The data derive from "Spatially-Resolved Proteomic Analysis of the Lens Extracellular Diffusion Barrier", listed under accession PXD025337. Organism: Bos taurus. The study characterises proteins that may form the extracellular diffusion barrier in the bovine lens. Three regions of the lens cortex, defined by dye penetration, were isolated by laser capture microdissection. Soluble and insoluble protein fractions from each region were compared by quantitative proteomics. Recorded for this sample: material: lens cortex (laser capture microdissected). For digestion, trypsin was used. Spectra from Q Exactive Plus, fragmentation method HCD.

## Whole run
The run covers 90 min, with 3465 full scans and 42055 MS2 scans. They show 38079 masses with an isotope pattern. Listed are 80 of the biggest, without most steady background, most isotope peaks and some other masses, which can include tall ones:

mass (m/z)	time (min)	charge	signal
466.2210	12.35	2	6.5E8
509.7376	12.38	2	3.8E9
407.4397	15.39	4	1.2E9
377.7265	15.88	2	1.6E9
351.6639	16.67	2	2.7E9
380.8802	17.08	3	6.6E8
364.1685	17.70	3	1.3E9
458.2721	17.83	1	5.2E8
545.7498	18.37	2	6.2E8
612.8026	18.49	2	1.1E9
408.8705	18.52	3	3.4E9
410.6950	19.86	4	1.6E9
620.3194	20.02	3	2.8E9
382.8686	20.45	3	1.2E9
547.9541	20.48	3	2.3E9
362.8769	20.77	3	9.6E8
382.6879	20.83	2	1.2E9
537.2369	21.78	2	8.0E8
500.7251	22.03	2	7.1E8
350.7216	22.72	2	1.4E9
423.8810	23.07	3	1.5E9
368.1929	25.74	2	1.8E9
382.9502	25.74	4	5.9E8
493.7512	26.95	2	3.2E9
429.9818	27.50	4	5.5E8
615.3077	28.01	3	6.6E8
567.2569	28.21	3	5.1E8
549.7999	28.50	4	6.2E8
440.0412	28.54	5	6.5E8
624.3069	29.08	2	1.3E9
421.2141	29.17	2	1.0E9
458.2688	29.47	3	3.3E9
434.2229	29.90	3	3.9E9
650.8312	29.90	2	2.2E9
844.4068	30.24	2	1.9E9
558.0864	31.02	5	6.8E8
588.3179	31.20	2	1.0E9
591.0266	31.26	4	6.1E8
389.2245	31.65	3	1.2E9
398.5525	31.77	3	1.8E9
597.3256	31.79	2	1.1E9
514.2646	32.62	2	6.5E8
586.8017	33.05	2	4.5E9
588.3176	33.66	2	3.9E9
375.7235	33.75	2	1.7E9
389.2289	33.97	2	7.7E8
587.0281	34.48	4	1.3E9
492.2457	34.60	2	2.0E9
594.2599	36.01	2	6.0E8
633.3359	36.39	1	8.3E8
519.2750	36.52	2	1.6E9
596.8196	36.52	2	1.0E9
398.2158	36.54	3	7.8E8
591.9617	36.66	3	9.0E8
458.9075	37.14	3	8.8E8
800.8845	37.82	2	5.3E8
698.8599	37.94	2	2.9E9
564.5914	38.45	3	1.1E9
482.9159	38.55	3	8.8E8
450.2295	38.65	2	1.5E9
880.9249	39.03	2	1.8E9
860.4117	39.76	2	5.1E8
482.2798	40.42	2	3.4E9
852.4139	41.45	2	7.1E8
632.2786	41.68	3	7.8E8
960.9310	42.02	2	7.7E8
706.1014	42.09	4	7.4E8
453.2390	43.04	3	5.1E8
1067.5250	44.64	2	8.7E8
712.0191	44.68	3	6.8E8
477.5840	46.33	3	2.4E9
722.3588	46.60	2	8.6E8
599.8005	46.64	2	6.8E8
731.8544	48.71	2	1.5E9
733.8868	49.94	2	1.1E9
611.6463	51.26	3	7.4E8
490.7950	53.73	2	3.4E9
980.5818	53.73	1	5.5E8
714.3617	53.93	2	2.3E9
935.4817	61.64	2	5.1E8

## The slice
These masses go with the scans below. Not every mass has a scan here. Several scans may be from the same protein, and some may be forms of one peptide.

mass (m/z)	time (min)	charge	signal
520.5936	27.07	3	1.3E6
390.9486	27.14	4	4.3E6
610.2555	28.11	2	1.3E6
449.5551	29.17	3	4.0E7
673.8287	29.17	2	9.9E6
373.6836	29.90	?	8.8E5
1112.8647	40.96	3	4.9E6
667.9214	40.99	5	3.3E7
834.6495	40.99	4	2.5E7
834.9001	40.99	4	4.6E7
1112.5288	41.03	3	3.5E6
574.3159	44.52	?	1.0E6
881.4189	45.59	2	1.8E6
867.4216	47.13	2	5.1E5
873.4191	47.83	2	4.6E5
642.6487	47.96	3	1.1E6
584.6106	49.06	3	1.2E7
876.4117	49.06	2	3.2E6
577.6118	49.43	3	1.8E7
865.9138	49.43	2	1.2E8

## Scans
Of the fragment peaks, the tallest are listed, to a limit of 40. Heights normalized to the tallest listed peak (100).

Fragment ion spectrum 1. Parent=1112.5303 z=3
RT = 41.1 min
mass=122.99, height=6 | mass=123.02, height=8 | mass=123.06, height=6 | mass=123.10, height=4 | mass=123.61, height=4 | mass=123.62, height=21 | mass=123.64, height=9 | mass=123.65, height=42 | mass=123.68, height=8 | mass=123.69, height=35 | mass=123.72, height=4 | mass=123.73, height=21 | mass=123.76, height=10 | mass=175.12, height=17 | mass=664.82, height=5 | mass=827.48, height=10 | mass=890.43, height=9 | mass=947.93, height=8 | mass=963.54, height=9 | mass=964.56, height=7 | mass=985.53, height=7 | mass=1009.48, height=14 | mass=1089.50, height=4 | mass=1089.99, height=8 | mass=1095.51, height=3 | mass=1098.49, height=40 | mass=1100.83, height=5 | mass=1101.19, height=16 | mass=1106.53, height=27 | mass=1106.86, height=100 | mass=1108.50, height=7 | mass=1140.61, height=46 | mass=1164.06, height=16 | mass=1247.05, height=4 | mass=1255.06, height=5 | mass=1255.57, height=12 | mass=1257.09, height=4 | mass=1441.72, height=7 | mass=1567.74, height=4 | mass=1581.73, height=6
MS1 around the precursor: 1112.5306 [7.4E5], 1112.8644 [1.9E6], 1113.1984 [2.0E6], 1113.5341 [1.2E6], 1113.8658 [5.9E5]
Proposed peptide: QYVFERGEYRHWNEWDANQPQLQSVR (confidence 90%)
Source protein: Beta-crystallin B3 (CRYBB3, P19141)
Explained peaks: 1106.86 parent-NH3+++ | 1140.61 y10+ | 1098.49 b16++ | 1106.53 parent-H2O+++ | 175.12 y1+ | 1164.06 y18++ | 1009.48 b8+ | 827.48 y7+ | 947.93 b14++ | 1089.99 b16-NH3++ | 1441.72 y12+ | 1255.06 b19++ | 664.82 b10++ | 1257.09 y20++

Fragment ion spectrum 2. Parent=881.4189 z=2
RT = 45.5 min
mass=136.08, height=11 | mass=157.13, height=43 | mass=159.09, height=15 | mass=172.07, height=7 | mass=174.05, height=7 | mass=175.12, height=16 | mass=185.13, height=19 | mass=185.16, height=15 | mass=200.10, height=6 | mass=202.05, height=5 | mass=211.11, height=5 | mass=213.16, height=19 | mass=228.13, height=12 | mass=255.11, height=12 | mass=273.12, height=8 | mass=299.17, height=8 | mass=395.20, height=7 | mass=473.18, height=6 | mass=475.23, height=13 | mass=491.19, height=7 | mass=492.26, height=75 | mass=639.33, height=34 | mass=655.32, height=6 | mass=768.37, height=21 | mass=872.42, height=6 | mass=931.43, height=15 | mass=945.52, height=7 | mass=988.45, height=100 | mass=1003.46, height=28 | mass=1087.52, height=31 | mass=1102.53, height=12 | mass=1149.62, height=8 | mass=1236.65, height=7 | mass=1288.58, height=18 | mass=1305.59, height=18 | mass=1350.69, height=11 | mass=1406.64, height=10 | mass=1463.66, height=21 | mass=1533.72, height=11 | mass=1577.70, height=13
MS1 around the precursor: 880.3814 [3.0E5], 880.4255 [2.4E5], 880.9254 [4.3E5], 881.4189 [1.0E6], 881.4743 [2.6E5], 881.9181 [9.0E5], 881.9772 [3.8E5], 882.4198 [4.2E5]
Proposed peptide: AINGTW[Dioxidation]VGYEFPGYR (confidence 90%)
Source protein: Beta-crystallin B3 (CRYBB3, P19141)
Explained peaks: 988.45 y8+ | 492.26 y4+ | 157.13 a2+ | 639.33 y5+ | 1087.52 y9+ | 1463.66 y12+ | 768.37 y6+ | 185.13 b2+ | 1305.59 y10+ | 175.12 y1+ | 931.43 y7+ | 159.09 imm W | 475.23 y4-NH3+ | 1577.70 y13+ | 255.11 int. NGT-H2O | 228.13 int. IN | 136.08 imm Y | 1406.64 y11+ | 273.12 int. NGT | 299.17 b3+ | 395.20 y3+ | 491.19 int. NGTW[Dioxidation] | 172.07 int. NG | 872.42 parent-H2O++

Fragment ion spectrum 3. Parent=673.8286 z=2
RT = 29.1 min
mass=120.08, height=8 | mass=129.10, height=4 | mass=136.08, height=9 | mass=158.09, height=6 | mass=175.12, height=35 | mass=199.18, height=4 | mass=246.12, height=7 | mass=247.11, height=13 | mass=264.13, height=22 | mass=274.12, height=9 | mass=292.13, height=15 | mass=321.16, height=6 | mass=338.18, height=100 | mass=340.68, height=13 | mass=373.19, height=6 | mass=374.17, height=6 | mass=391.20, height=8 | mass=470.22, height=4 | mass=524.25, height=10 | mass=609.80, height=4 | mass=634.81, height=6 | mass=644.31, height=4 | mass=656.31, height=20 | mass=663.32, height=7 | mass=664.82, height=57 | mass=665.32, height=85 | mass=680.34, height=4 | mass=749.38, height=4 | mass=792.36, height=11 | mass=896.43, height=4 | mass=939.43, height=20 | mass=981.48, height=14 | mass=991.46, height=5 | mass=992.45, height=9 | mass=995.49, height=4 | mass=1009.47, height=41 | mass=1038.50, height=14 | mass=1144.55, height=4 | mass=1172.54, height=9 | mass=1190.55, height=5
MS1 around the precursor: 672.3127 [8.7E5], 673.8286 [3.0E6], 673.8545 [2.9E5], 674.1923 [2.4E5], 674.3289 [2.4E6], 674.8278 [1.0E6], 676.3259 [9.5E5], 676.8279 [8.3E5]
Proposed peptide: QYVFERGEYR (confidence 99%)
Source protein: Beta-crystallin B3 (CRYBB3, P19141)
Explained peaks: 338.18 y2+ | 665.32 parent-NH3++ | 664.82 parent-H2O++ | 1009.47 b8+ | 175.12 y1+ | 264.13 a2+ | 939.43 y7-NH3+ | 292.13 b2+ | 1038.50 y8-NH3+ | 981.48 a8+ | 340.68 y5++ | 792.36 y6-NH3+ | 524.25 y4+ | 274.12 b2-H2O+ | 992.45 b8-NH3+ | 1172.54 b9+ | 136.08 imm Y | 120.08 imm F | 391.20 b3+ | 663.32 y5-NH3+ | 374.17 b3-NH3+ | 373.19 b3-H2O+ | 158.09 y1-NH3+ | 321.16 y2-NH3+ | 991.46 b8-H2O+ | 680.34 y5+ | 470.22 y7-NH3++ | 609.80 y9++

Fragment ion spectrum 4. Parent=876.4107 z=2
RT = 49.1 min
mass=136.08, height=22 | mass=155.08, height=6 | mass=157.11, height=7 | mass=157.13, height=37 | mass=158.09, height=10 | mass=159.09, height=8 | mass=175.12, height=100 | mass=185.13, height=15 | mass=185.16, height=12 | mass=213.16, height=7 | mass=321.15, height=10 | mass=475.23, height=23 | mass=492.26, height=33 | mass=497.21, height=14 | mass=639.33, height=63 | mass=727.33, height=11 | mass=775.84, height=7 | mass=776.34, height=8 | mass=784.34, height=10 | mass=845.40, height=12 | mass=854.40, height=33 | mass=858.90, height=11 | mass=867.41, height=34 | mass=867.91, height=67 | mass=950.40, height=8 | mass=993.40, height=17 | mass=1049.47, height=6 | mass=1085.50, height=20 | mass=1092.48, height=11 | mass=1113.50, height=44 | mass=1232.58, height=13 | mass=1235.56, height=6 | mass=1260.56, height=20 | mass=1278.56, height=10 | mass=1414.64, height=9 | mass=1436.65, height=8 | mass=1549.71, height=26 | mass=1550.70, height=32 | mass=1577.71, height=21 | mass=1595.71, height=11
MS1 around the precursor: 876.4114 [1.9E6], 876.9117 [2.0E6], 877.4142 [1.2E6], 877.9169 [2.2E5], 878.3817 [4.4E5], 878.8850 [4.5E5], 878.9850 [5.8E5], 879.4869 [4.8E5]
Proposed peptide: AINGTWVGYEFPGYR, carrying a sodium ion in place of a proton (+21.982 Da) at an undetermined site (confidence 40%)
Source protein: Beta-crystallin B3 (CRYBB3, P19141), if the peptide is right
Explained peaks: 175.12 y1+ | 867.91 parent-NH3++ | 639.33 y5+ | 1113.50 b10+ | 157.13 a2+ | 867.41 parent-H2O++ | 492.26 y4+ | 1549.71 a14+ | 475.23 y4-NH3+ | 136.08 imm Y | 1577.71 b14+ | 1260.56 b11+ | 993.40 y8-NH3+ | 185.13 b2+ | 497.21 y8-NH3++ | 727.33 y12++ | 1092.48 y9-NH3+ | 784.34 y13++ | 1278.56 y10-NH3+ | 158.09 y1-NH3+ | 321.15 y2-NH3+ | 1414.64 b13+ | 776.34 y13-NH3++ isotope | 159.09 imm W | 775.84 y13-NH3++ | 157.11 y1-H2O+ | 155.08 int. PG

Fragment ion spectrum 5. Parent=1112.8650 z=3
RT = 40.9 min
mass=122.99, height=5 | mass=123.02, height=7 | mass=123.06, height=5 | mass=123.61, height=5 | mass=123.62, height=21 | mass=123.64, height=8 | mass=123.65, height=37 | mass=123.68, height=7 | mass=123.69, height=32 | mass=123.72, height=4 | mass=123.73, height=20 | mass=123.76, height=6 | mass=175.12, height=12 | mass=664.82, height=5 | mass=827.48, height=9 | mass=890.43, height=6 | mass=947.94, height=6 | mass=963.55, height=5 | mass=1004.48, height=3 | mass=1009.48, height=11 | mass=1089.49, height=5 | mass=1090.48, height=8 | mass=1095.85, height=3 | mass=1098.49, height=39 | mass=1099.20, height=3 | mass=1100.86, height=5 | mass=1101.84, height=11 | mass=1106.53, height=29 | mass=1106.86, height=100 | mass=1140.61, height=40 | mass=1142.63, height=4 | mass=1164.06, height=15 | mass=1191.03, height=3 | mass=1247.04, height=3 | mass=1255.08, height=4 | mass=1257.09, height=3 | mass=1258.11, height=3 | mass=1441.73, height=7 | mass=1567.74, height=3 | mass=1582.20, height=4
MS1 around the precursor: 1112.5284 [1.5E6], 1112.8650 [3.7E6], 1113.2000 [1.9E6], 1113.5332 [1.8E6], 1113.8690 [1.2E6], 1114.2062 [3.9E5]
Proposed peptide: QYVFERGEYRHWNEWDANQPQLQSVR with an M+1 precursor (confidence 90%)
Source protein: Beta-crystallin B3 (CRYBB3, P19141)
Explained peaks: 1106.86 parent-NH3+++ | 1140.61 y10+ | 1098.49 b16++ | 1106.53 parent-H2O+++ | 1164.06 y18++ | 175.12 y1+ | 1009.48 b8+ | 827.48 y7+ | 1441.73 y12+ | 947.94 b14++ | 664.82 b10++ | 1089.49 b16-H2O++ | 1004.48 y16++ | 1191.03 b18++ | 1257.09 y20++

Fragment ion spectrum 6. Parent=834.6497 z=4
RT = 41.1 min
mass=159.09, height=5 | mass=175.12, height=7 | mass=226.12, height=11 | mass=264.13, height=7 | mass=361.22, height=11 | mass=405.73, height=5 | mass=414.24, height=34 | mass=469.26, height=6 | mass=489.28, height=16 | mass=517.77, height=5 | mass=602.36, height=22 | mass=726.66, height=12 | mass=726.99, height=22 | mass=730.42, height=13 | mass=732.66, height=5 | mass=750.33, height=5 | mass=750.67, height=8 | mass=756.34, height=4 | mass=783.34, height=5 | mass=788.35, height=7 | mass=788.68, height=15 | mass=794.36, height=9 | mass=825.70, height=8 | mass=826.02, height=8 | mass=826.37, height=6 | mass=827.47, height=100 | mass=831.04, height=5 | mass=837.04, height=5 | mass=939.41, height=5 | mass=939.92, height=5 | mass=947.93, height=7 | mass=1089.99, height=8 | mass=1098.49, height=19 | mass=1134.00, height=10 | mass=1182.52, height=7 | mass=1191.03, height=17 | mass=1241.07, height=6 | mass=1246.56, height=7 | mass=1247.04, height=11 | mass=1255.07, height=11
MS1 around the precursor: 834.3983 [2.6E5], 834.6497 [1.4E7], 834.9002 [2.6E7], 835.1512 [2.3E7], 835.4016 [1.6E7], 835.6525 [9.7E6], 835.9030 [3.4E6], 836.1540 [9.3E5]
The same neutral mass as scan 1, at another charge and at about the same time. The peaks in common include scan 1's b14++, b16++, b19++, y1+ and y7+.
Proposed peptide: QYVFERGEYRHWNEWDANQPQLQSVR (confidence 90%)
Source protein: Beta-crystallin B3 (CRYBB3, P19141)
Explained peaks: 827.47 y7+ | 414.24 y7++ | 602.36 y5+ | 1098.49 b16++ | 1191.03 b18++ | 489.28 y4+ | 730.42 y6+ | 361.22 y3+ | 1255.07 b19++ | 226.12 int. QP | 1134.00 b17++ | 794.36 b18+++ | 1089.99 b16-NH3++ | 175.12 y1+ | 264.13 a2+ | 1182.52 b18-NH3++ | 947.93 b14++ | 469.26 y8-H2O++ | 159.09 imm W | 837.04 b19+++ | 405.73 y7-NH3++ | 732.66 b16+++ | 756.34 b17+++

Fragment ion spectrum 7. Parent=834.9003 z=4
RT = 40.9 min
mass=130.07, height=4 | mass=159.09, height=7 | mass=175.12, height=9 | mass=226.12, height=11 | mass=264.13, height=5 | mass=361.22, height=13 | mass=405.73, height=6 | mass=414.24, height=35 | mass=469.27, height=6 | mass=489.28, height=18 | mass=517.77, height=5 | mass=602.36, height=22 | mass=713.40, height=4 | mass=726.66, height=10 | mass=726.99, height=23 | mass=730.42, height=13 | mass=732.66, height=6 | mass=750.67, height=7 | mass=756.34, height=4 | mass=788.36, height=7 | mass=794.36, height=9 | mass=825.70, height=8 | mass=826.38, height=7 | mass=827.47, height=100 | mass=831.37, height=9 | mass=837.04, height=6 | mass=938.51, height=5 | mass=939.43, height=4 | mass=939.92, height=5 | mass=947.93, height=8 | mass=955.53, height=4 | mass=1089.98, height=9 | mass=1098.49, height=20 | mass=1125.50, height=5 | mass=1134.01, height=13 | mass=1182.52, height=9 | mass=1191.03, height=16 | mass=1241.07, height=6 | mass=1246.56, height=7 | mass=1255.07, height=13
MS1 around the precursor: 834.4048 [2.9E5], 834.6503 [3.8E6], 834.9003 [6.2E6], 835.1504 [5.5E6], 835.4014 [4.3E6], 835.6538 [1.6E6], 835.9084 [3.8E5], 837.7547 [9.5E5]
Proposed peptide: QYVFERGEYRHWNEWDANQPQLQSVR with an M+1 precursor (confidence 90%)
Source protein: Beta-crystallin B3 (CRYBB3, P19141)
Explained peaks: 827.47 y7+ | 414.24 y7++ | 602.36 y5+ | 1098.49 b16++ | 489.28 y4+ | 1191.03 b18++ | 361.22 y3+ | 1134.01 b17++ | 730.42 y6+ | 1255.07 b19++ | 226.12 int. QP | 794.36 b18+++ | 1089.98 b16-NH3++ | 175.12 y1+ | 1182.52 b18-NH3++ | 947.93 b14++ | 159.09 imm W | 469.27 y8-H2O++ | 732.66 b16+++ | 837.04 b19+++ | 405.73 y7-NH3++ | 1125.50 b17-NH3++ | 264.13 a2+ | 938.51 y8-NH3+ | 713.40 y6-NH3+ | 756.34 b17+++ | 955.53 y8+

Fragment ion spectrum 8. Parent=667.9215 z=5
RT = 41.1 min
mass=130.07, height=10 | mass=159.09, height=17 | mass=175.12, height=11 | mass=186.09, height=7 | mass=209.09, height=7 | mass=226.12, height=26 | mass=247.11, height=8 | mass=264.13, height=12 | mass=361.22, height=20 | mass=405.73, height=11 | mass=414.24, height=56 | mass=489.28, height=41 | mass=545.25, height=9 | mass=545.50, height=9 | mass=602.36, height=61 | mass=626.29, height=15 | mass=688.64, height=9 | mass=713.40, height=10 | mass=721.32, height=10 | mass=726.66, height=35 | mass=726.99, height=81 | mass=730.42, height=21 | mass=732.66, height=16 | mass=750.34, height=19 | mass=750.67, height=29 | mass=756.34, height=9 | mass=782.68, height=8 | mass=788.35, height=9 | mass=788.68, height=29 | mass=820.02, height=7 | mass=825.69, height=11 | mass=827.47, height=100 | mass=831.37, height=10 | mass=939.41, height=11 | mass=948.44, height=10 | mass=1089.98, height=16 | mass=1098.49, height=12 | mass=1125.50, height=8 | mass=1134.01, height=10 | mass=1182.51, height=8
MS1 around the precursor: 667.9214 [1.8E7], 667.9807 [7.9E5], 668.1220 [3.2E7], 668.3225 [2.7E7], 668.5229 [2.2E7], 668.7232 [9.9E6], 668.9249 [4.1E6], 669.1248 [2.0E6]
Same neutral mass as scan 6, in a different charge state and at about the same time. Recurring here: that scan's b17+++, y1+, y3+, y4+, y5+, y6+, y7+ and y7++.
Proposed peptide: QYVFERGEYRHWNEWDANQPQLQSVR (confidence 90%)
Source protein: Beta-crystallin B3 (CRYBB3, P19141)
Explained peaks: 827.47 y7+ | 602.36 y5+ | 414.24 y7++ | 489.28 y4+ | 226.12 int. QP | 730.42 y6+ | 361.22 y3+ | 159.09 imm W | 1089.98 b16-NH3++ | 732.66 b16+++ | 1098.49 b16++ | 264.13 a2+ | 405.73 y7-NH3++ | 939.41 b14-NH3++ | 175.12 y1+ | 713.40 y6-NH3+ | 1134.01 b17++ | 756.34 b17+++ | 1125.50 b17-NH3++ | 1182.51 b18-NH3++ | 186.09 int. AN

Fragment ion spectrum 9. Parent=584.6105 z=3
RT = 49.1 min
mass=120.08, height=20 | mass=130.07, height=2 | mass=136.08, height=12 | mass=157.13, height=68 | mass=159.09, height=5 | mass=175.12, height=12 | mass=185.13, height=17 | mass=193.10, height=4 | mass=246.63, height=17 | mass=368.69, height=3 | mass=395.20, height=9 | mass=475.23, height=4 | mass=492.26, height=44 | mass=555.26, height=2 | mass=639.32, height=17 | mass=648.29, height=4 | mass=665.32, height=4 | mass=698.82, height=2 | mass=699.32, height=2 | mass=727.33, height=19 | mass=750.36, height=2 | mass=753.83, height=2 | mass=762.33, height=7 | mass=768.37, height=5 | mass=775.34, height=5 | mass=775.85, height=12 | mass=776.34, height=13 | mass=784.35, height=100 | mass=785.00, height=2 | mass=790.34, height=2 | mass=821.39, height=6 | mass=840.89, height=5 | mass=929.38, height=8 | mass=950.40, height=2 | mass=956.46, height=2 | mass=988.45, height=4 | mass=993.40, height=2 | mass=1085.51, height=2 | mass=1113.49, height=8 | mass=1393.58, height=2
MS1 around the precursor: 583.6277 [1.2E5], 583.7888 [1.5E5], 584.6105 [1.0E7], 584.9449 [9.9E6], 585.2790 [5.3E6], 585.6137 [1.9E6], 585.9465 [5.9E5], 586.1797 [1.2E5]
Proposed peptide: none found

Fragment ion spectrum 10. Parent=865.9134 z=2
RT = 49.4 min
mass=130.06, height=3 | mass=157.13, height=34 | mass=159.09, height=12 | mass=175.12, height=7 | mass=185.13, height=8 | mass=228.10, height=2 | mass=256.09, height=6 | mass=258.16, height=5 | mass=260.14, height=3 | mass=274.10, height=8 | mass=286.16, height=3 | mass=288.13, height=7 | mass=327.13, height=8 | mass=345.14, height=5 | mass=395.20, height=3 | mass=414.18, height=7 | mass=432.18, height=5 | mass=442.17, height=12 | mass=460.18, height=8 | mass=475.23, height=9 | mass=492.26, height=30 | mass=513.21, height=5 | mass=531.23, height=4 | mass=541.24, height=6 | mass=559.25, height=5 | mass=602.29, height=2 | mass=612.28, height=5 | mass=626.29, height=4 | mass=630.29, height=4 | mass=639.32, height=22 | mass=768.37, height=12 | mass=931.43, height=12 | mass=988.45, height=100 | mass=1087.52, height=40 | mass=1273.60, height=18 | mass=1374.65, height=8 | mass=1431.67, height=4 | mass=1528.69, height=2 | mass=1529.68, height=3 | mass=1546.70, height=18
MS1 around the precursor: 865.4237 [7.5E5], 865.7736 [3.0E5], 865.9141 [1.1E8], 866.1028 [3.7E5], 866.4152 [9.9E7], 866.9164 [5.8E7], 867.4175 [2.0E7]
Compared with scan 2, the neutral mass is about 31.01 Da lighter. Shared peaks include that scan's y1+, y3+, y4+, y5+, y6+, y7+, y8+ and y9+. Shifted by that mass: that scan's y13+ to 1546.70.
Proposed peptide: AIN[Deamidated]GTWVGYEFPGYR (confidence 99%)
Source protein: Beta-crystallin B3 (CRYBB3, P19141)
Explained peaks: 988.45 y8+ | 1087.52 y9+ | 157.13 a2+ | 492.26 y4+ | 639.32 y5+ | 1273.60 y10+ | 1546.70 y13+ | 931.43 y7+ | 159.09 imm W | 768.37 y6+ | 475.23 y4-NH3+ | 274.10 int. N[Deamidated]GT | 185.13 b2+ | 1374.65 y11+ | 460.18 int. N[Deamidated]GTW | 175.12 y1+ | 288.13 int. TW | 256.09 int. N[Deamidated]GT-H2O | 258.16 int. WV-CO | 1431.67 y12+ | 626.29 b6-H2O+ | 260.14 int. TW-CO | 395.20 y3+ | 286.16 int. WV | 1529.68 y13-NH3+ | 1528.69 y13-H2O+

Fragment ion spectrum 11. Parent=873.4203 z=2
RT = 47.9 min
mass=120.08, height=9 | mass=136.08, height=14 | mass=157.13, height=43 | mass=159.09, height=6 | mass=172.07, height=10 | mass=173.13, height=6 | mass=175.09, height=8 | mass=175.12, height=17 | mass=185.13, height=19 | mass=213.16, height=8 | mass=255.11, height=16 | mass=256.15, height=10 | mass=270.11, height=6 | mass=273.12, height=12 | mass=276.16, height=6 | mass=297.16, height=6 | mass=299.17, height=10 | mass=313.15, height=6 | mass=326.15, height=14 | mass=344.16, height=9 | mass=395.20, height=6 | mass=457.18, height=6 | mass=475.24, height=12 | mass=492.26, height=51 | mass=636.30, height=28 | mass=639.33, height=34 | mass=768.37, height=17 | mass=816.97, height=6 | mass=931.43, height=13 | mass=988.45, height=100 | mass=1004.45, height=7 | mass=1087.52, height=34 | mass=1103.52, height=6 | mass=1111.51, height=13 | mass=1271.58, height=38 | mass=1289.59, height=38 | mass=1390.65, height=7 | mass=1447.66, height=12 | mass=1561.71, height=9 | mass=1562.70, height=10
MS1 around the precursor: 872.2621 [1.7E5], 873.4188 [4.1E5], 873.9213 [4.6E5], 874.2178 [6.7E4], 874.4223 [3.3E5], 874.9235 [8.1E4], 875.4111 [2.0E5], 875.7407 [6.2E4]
Relative to scan 10, the neutral mass is about 15.01 Da heavier. The peaks in common include scan 10's y1+, y3+, y4+, y5+, y6+, y7+, y8+ and y9+. Moved by the same mass: that scan's y13+ to 1561.71.
Proposed peptide: AINGTW[Oxidation]VGYEFPGYR (confidence 75%)
Source protein: Beta-crystallin B3 (CRYBB3, P19141), if the peptide is right
Explained peaks: 988.45 y8+ | 492.26 y4+ | 157.13 a2+ | 1271.58 y10-H2O+ | 1289.59 y10+ | 639.33 y5+ | 1087.52 y9+ | 636.30 y10-H2O++ | 185.13 b2+ | 175.12 y1+ | 768.37 y6+ | 255.11 int. NGT-H2O | 136.08 imm Y | 931.43 y7+ | 1447.66 y12+ | 273.12 int. NGT | 172.07 int. NG | 1562.70 y13+ isotope | 299.17 b3+ | 1561.71 y13+ | 120.08 imm F | 1390.65 y11+ | 395.20 y3+ | 159.09 imm W

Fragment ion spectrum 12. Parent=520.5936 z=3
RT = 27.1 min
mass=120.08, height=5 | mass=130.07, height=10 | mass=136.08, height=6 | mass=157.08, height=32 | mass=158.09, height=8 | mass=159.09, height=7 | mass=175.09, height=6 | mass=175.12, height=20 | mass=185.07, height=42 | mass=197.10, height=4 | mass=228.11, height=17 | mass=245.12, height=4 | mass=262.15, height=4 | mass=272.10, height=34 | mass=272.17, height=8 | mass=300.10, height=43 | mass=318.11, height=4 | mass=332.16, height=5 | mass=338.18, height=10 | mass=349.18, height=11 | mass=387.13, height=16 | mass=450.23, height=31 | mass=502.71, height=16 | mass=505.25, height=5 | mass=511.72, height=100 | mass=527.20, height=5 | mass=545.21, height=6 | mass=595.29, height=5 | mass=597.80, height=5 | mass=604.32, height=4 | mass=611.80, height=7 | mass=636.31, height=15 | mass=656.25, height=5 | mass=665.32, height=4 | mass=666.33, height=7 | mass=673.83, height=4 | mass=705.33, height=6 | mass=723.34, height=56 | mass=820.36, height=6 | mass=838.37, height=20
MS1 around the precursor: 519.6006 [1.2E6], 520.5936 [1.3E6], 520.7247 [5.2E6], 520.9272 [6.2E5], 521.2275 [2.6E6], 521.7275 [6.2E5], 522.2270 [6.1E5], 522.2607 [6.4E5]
Compared with scan 3, this peptide measures about 213.12 Da heavier. The peaks in common include scan 3's y1+ and y2+. Shifted by that mass: that scan's b2+ to 505.25 (b4+ here), b3+ to 604.32 (b5+ here).
Proposed peptide: GRQYVFERGEYR (confidence 90%)
Source protein: Beta-crystallin B3 (CRYBB3, P19141)
Explained peaks: 175.12 y1+ | 338.18 y2+ | 158.09 y1-NH3+ | 611.80 b10++ | 136.08 imm Y | 120.08 imm F | 505.25 b4+ | 673.83 y10++ | 604.32 b5+ | 197.10 b2-NH3+ | 665.32 y10-NH3++

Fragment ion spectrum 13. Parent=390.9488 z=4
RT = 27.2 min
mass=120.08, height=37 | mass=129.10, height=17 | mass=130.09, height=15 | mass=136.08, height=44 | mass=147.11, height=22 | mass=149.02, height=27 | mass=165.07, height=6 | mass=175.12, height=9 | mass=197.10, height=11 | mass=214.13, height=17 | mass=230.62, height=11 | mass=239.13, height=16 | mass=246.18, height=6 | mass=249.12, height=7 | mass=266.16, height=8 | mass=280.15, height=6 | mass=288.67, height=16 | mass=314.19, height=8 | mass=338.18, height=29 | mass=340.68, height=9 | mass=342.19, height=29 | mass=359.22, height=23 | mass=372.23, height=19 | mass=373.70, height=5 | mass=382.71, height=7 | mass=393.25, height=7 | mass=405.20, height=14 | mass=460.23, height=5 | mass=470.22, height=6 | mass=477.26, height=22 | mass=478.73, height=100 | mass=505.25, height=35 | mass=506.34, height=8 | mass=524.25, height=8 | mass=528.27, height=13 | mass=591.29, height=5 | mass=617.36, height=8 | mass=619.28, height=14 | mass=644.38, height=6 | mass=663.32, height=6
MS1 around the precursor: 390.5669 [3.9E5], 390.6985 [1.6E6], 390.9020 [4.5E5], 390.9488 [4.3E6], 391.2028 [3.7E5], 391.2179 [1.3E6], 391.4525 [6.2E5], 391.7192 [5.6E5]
Proposed peptide: GRQYVFERGEYR with an M+1 precursor (confidence 99%)
Source protein: Beta-crystallin B3 (CRYBB3, P19141)
Explained peaks: 478.73 y7++ | 136.08 imm Y | 120.08 imm F | 505.25 b4+ | 338.18 y2+ | 342.19 b3+ | 477.26 a4+ | 214.13 b2+ | 405.20 y6++ | 528.27 y8++ | 197.10 b2-NH3+ | 175.12 y1+ | 340.68 y5++ | 524.25 y4+ | 314.19 a3+ | 663.32 y5-NH3+ | 470.22 y7-NH3++

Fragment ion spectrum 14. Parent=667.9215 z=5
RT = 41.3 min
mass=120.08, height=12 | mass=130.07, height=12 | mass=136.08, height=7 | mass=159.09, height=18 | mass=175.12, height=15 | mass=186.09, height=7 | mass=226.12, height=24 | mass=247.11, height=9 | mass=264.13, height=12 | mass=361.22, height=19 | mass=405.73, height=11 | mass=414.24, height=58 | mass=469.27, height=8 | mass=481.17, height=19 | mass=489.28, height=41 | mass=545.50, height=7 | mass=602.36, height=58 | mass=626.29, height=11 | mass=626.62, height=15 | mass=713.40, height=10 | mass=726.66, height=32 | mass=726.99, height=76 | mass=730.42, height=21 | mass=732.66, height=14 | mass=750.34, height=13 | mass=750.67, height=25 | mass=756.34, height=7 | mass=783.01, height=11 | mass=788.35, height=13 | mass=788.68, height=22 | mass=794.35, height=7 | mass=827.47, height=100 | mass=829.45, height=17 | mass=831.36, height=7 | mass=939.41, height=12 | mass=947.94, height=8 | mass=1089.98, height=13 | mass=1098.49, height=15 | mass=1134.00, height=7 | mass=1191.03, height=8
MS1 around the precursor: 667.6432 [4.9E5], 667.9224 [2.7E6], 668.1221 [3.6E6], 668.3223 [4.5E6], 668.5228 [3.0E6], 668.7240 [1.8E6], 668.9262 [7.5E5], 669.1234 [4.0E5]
Same precursor as scan 8 and at about the same time. Shared peaks include scan 8's b17+++, y1+, y3+, y4+, y5+, y6+, y7+ and y7++.
Proposed peptide: QYVFERGEYRHWNEWDANQPQLQSVR (confidence 90%)
Source protein: Beta-crystallin B3 (CRYBB3, P19141)
Explained peaks: 827.47 y7+ | 602.36 y5+ | 414.24 y7++ | 489.28 y4+ | 226.12 int. QP | 730.42 y6+ | 361.22 y3+ | 159.09 imm W | 175.12 y1+ | 1098.49 b16++ | 732.66 b16+++ | 1089.98 b16-NH3++ | 120.08 imm F | 264.13 a2+ | 939.41 b14-NH3++ | 405.73 y7-NH3++ | 713.40 y6-NH3+ | 1191.03 b18++ | 469.27 y8-H2O++ | 947.94 b14++ | 186.09 int. AN | 1134.00 b17++ | 136.08 imm Y | 756.34 b17+++ | 794.35 b18+++

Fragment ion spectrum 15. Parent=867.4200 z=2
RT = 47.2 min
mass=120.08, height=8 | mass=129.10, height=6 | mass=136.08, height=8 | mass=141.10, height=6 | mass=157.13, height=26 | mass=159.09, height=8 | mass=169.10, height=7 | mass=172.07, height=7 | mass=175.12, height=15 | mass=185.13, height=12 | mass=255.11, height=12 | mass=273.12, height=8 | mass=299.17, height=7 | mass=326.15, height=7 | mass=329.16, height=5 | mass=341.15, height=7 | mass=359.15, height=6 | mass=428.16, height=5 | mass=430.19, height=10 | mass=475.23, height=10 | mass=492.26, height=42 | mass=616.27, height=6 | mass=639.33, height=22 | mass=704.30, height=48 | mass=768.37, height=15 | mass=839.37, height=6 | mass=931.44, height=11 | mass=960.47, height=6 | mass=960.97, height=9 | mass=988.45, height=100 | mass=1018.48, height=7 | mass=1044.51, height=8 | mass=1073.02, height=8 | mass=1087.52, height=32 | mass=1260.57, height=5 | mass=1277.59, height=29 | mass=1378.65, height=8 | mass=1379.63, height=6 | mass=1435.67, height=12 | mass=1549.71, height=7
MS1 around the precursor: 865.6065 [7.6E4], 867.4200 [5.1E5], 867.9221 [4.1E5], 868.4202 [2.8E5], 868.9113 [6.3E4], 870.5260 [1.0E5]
Compared with scan 10, this peptide measures about 3.01 Da heavier. The peaks in common include that scan's b2+, y1+, y4+, y5+, y6+, y7+, y8+ and y9+. Moved by the same mass: scan 10's y13+ to 1549.71.
Proposed peptide: AINGTW[Trp->Kynurenin]VGYEFPGYR (confidence 90%)
Source protein: Beta-crystallin B3 (CRYBB3, P19141)
Explained peaks: 988.45 y8+ | 492.26 y4+ | 1087.52 y9+ | 1277.59 y10+ | 157.13 a2+ | 639.33 y5+ | 175.12 y1+ | 768.37 y6+ | 1435.67 y12+ | 255.11 int. NGT-H2O | 185.13 b2+ | 931.44 y7+ | 475.23 y4-NH3+ | 120.08 imm F | 1378.65 y11+ | 273.12 int. NGT | 136.08 imm Y | 159.09 imm W | 1549.71 y13+ | 172.07 int. NG | 299.17 b3+ | 1379.63 b13-NH3+ | 1260.57 y10-NH3+

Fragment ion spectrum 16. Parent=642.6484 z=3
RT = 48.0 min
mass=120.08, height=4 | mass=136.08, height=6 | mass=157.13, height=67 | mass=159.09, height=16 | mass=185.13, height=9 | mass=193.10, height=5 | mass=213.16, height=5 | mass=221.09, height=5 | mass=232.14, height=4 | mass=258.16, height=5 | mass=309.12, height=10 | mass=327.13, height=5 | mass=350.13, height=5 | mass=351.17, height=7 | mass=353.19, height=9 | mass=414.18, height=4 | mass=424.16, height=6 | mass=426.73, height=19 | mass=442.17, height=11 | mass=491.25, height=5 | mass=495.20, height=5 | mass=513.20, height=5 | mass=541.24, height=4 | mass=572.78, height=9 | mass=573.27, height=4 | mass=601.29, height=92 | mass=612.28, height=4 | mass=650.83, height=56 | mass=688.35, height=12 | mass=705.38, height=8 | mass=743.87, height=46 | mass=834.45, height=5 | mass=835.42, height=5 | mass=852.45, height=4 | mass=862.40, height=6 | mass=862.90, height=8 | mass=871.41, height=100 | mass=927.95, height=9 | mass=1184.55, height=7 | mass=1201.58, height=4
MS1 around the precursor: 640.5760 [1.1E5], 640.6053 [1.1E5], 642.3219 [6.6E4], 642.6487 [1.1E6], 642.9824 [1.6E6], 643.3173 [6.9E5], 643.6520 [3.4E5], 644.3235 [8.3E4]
Proposed peptide: AIN[Ammonia-loss]GTWVGYEFPGYRGR (confidence 70%)
Source protein: Beta-crystallin B3 (CRYBB3, P19141), if the peptide is right
Explained peaks: 871.41 y15++ | 601.29 y10++ | 157.13 a2+ | 650.83 y11++ | 743.87 y12++ | 426.73 y7++ | 159.09 imm W | 688.35 y6-NH3+ | 442.17 int. N[Ammonia-loss]GTW | 572.78 y9++ | 353.19 y6++ | 185.13 b2+ | 927.95 y16++ | 705.38 y6+ | 862.90 y15-NH3++ | 1184.55 y10-NH3+ | 862.40 y15-H2O++ | 136.08 imm Y | 835.42 y7-NH3+ | 491.25 y8++ | 193.10 int. GY-CO | 221.09 int. GY | 350.13 int. GYE | 120.08 imm F | 852.45 y7+ | 1201.58 y10+ | 232.14 y2+

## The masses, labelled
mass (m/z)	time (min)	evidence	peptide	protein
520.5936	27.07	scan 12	GRQYVFERGEYR	CRYBB3
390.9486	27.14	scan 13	GRQYVFERGEYR with an M+1 precursor	CRYBB3
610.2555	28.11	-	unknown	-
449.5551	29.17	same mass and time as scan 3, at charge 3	QYVFERGEYR	CRYBB3
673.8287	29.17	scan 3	QYVFERGEYR	CRYBB3
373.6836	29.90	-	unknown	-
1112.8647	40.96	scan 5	QYVFERGEYRHWNEWDANQPQLQSVR with an M+1 precursor	CRYBB3
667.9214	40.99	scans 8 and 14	QYVFERGEYRHWNEWDANQPQLQSVR	CRYBB3
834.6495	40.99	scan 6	QYVFERGEYRHWNEWDANQPQLQSVR	CRYBB3
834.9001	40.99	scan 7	QYVFERGEYRHWNEWDANQPQLQSVR with an M+1 precursor	CRYBB3
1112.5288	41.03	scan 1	QYVFERGEYRHWNEWDANQPQLQSVR	CRYBB3
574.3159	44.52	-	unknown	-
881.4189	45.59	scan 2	AINGTW[Dioxidation]VGYEFPGYR	CRYBB3
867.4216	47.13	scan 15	AINGTW[Trp->Kynurenin]VGYEFPGYR	CRYBB3
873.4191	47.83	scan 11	AINGTW[Oxidation]VGYEFPGYR (uncertain)	CRYBB3, if the peptide is right
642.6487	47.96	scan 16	AIN[Ammonia-loss]GTWVGYEFPGYRGR (uncertain)	CRYBB3, if the peptide is right
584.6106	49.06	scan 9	unknown	-
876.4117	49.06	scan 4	AINGTWVGYEFPGYR + a sodium ion in place of a proton (+21.982 Da) (site open) (only a guess)	CRYBB3, if the peptide is right
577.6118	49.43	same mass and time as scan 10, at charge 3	AIN[Deamidated]GTWVGYEFPGYR	CRYBB3
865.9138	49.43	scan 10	AIN[Deamidated]GTWVGYEFPGYR	CRYBB3

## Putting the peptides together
- Scans 1, 2, 3, 5, 6, 7, 8, 10, 12, 13, 14 and 15: 4 peptides of Beta-crystallin B3 (CRYBB3, P19141). These scans cover residues 153-195 of its 211 residues. Scans 4, 11 and 16 may belong here too.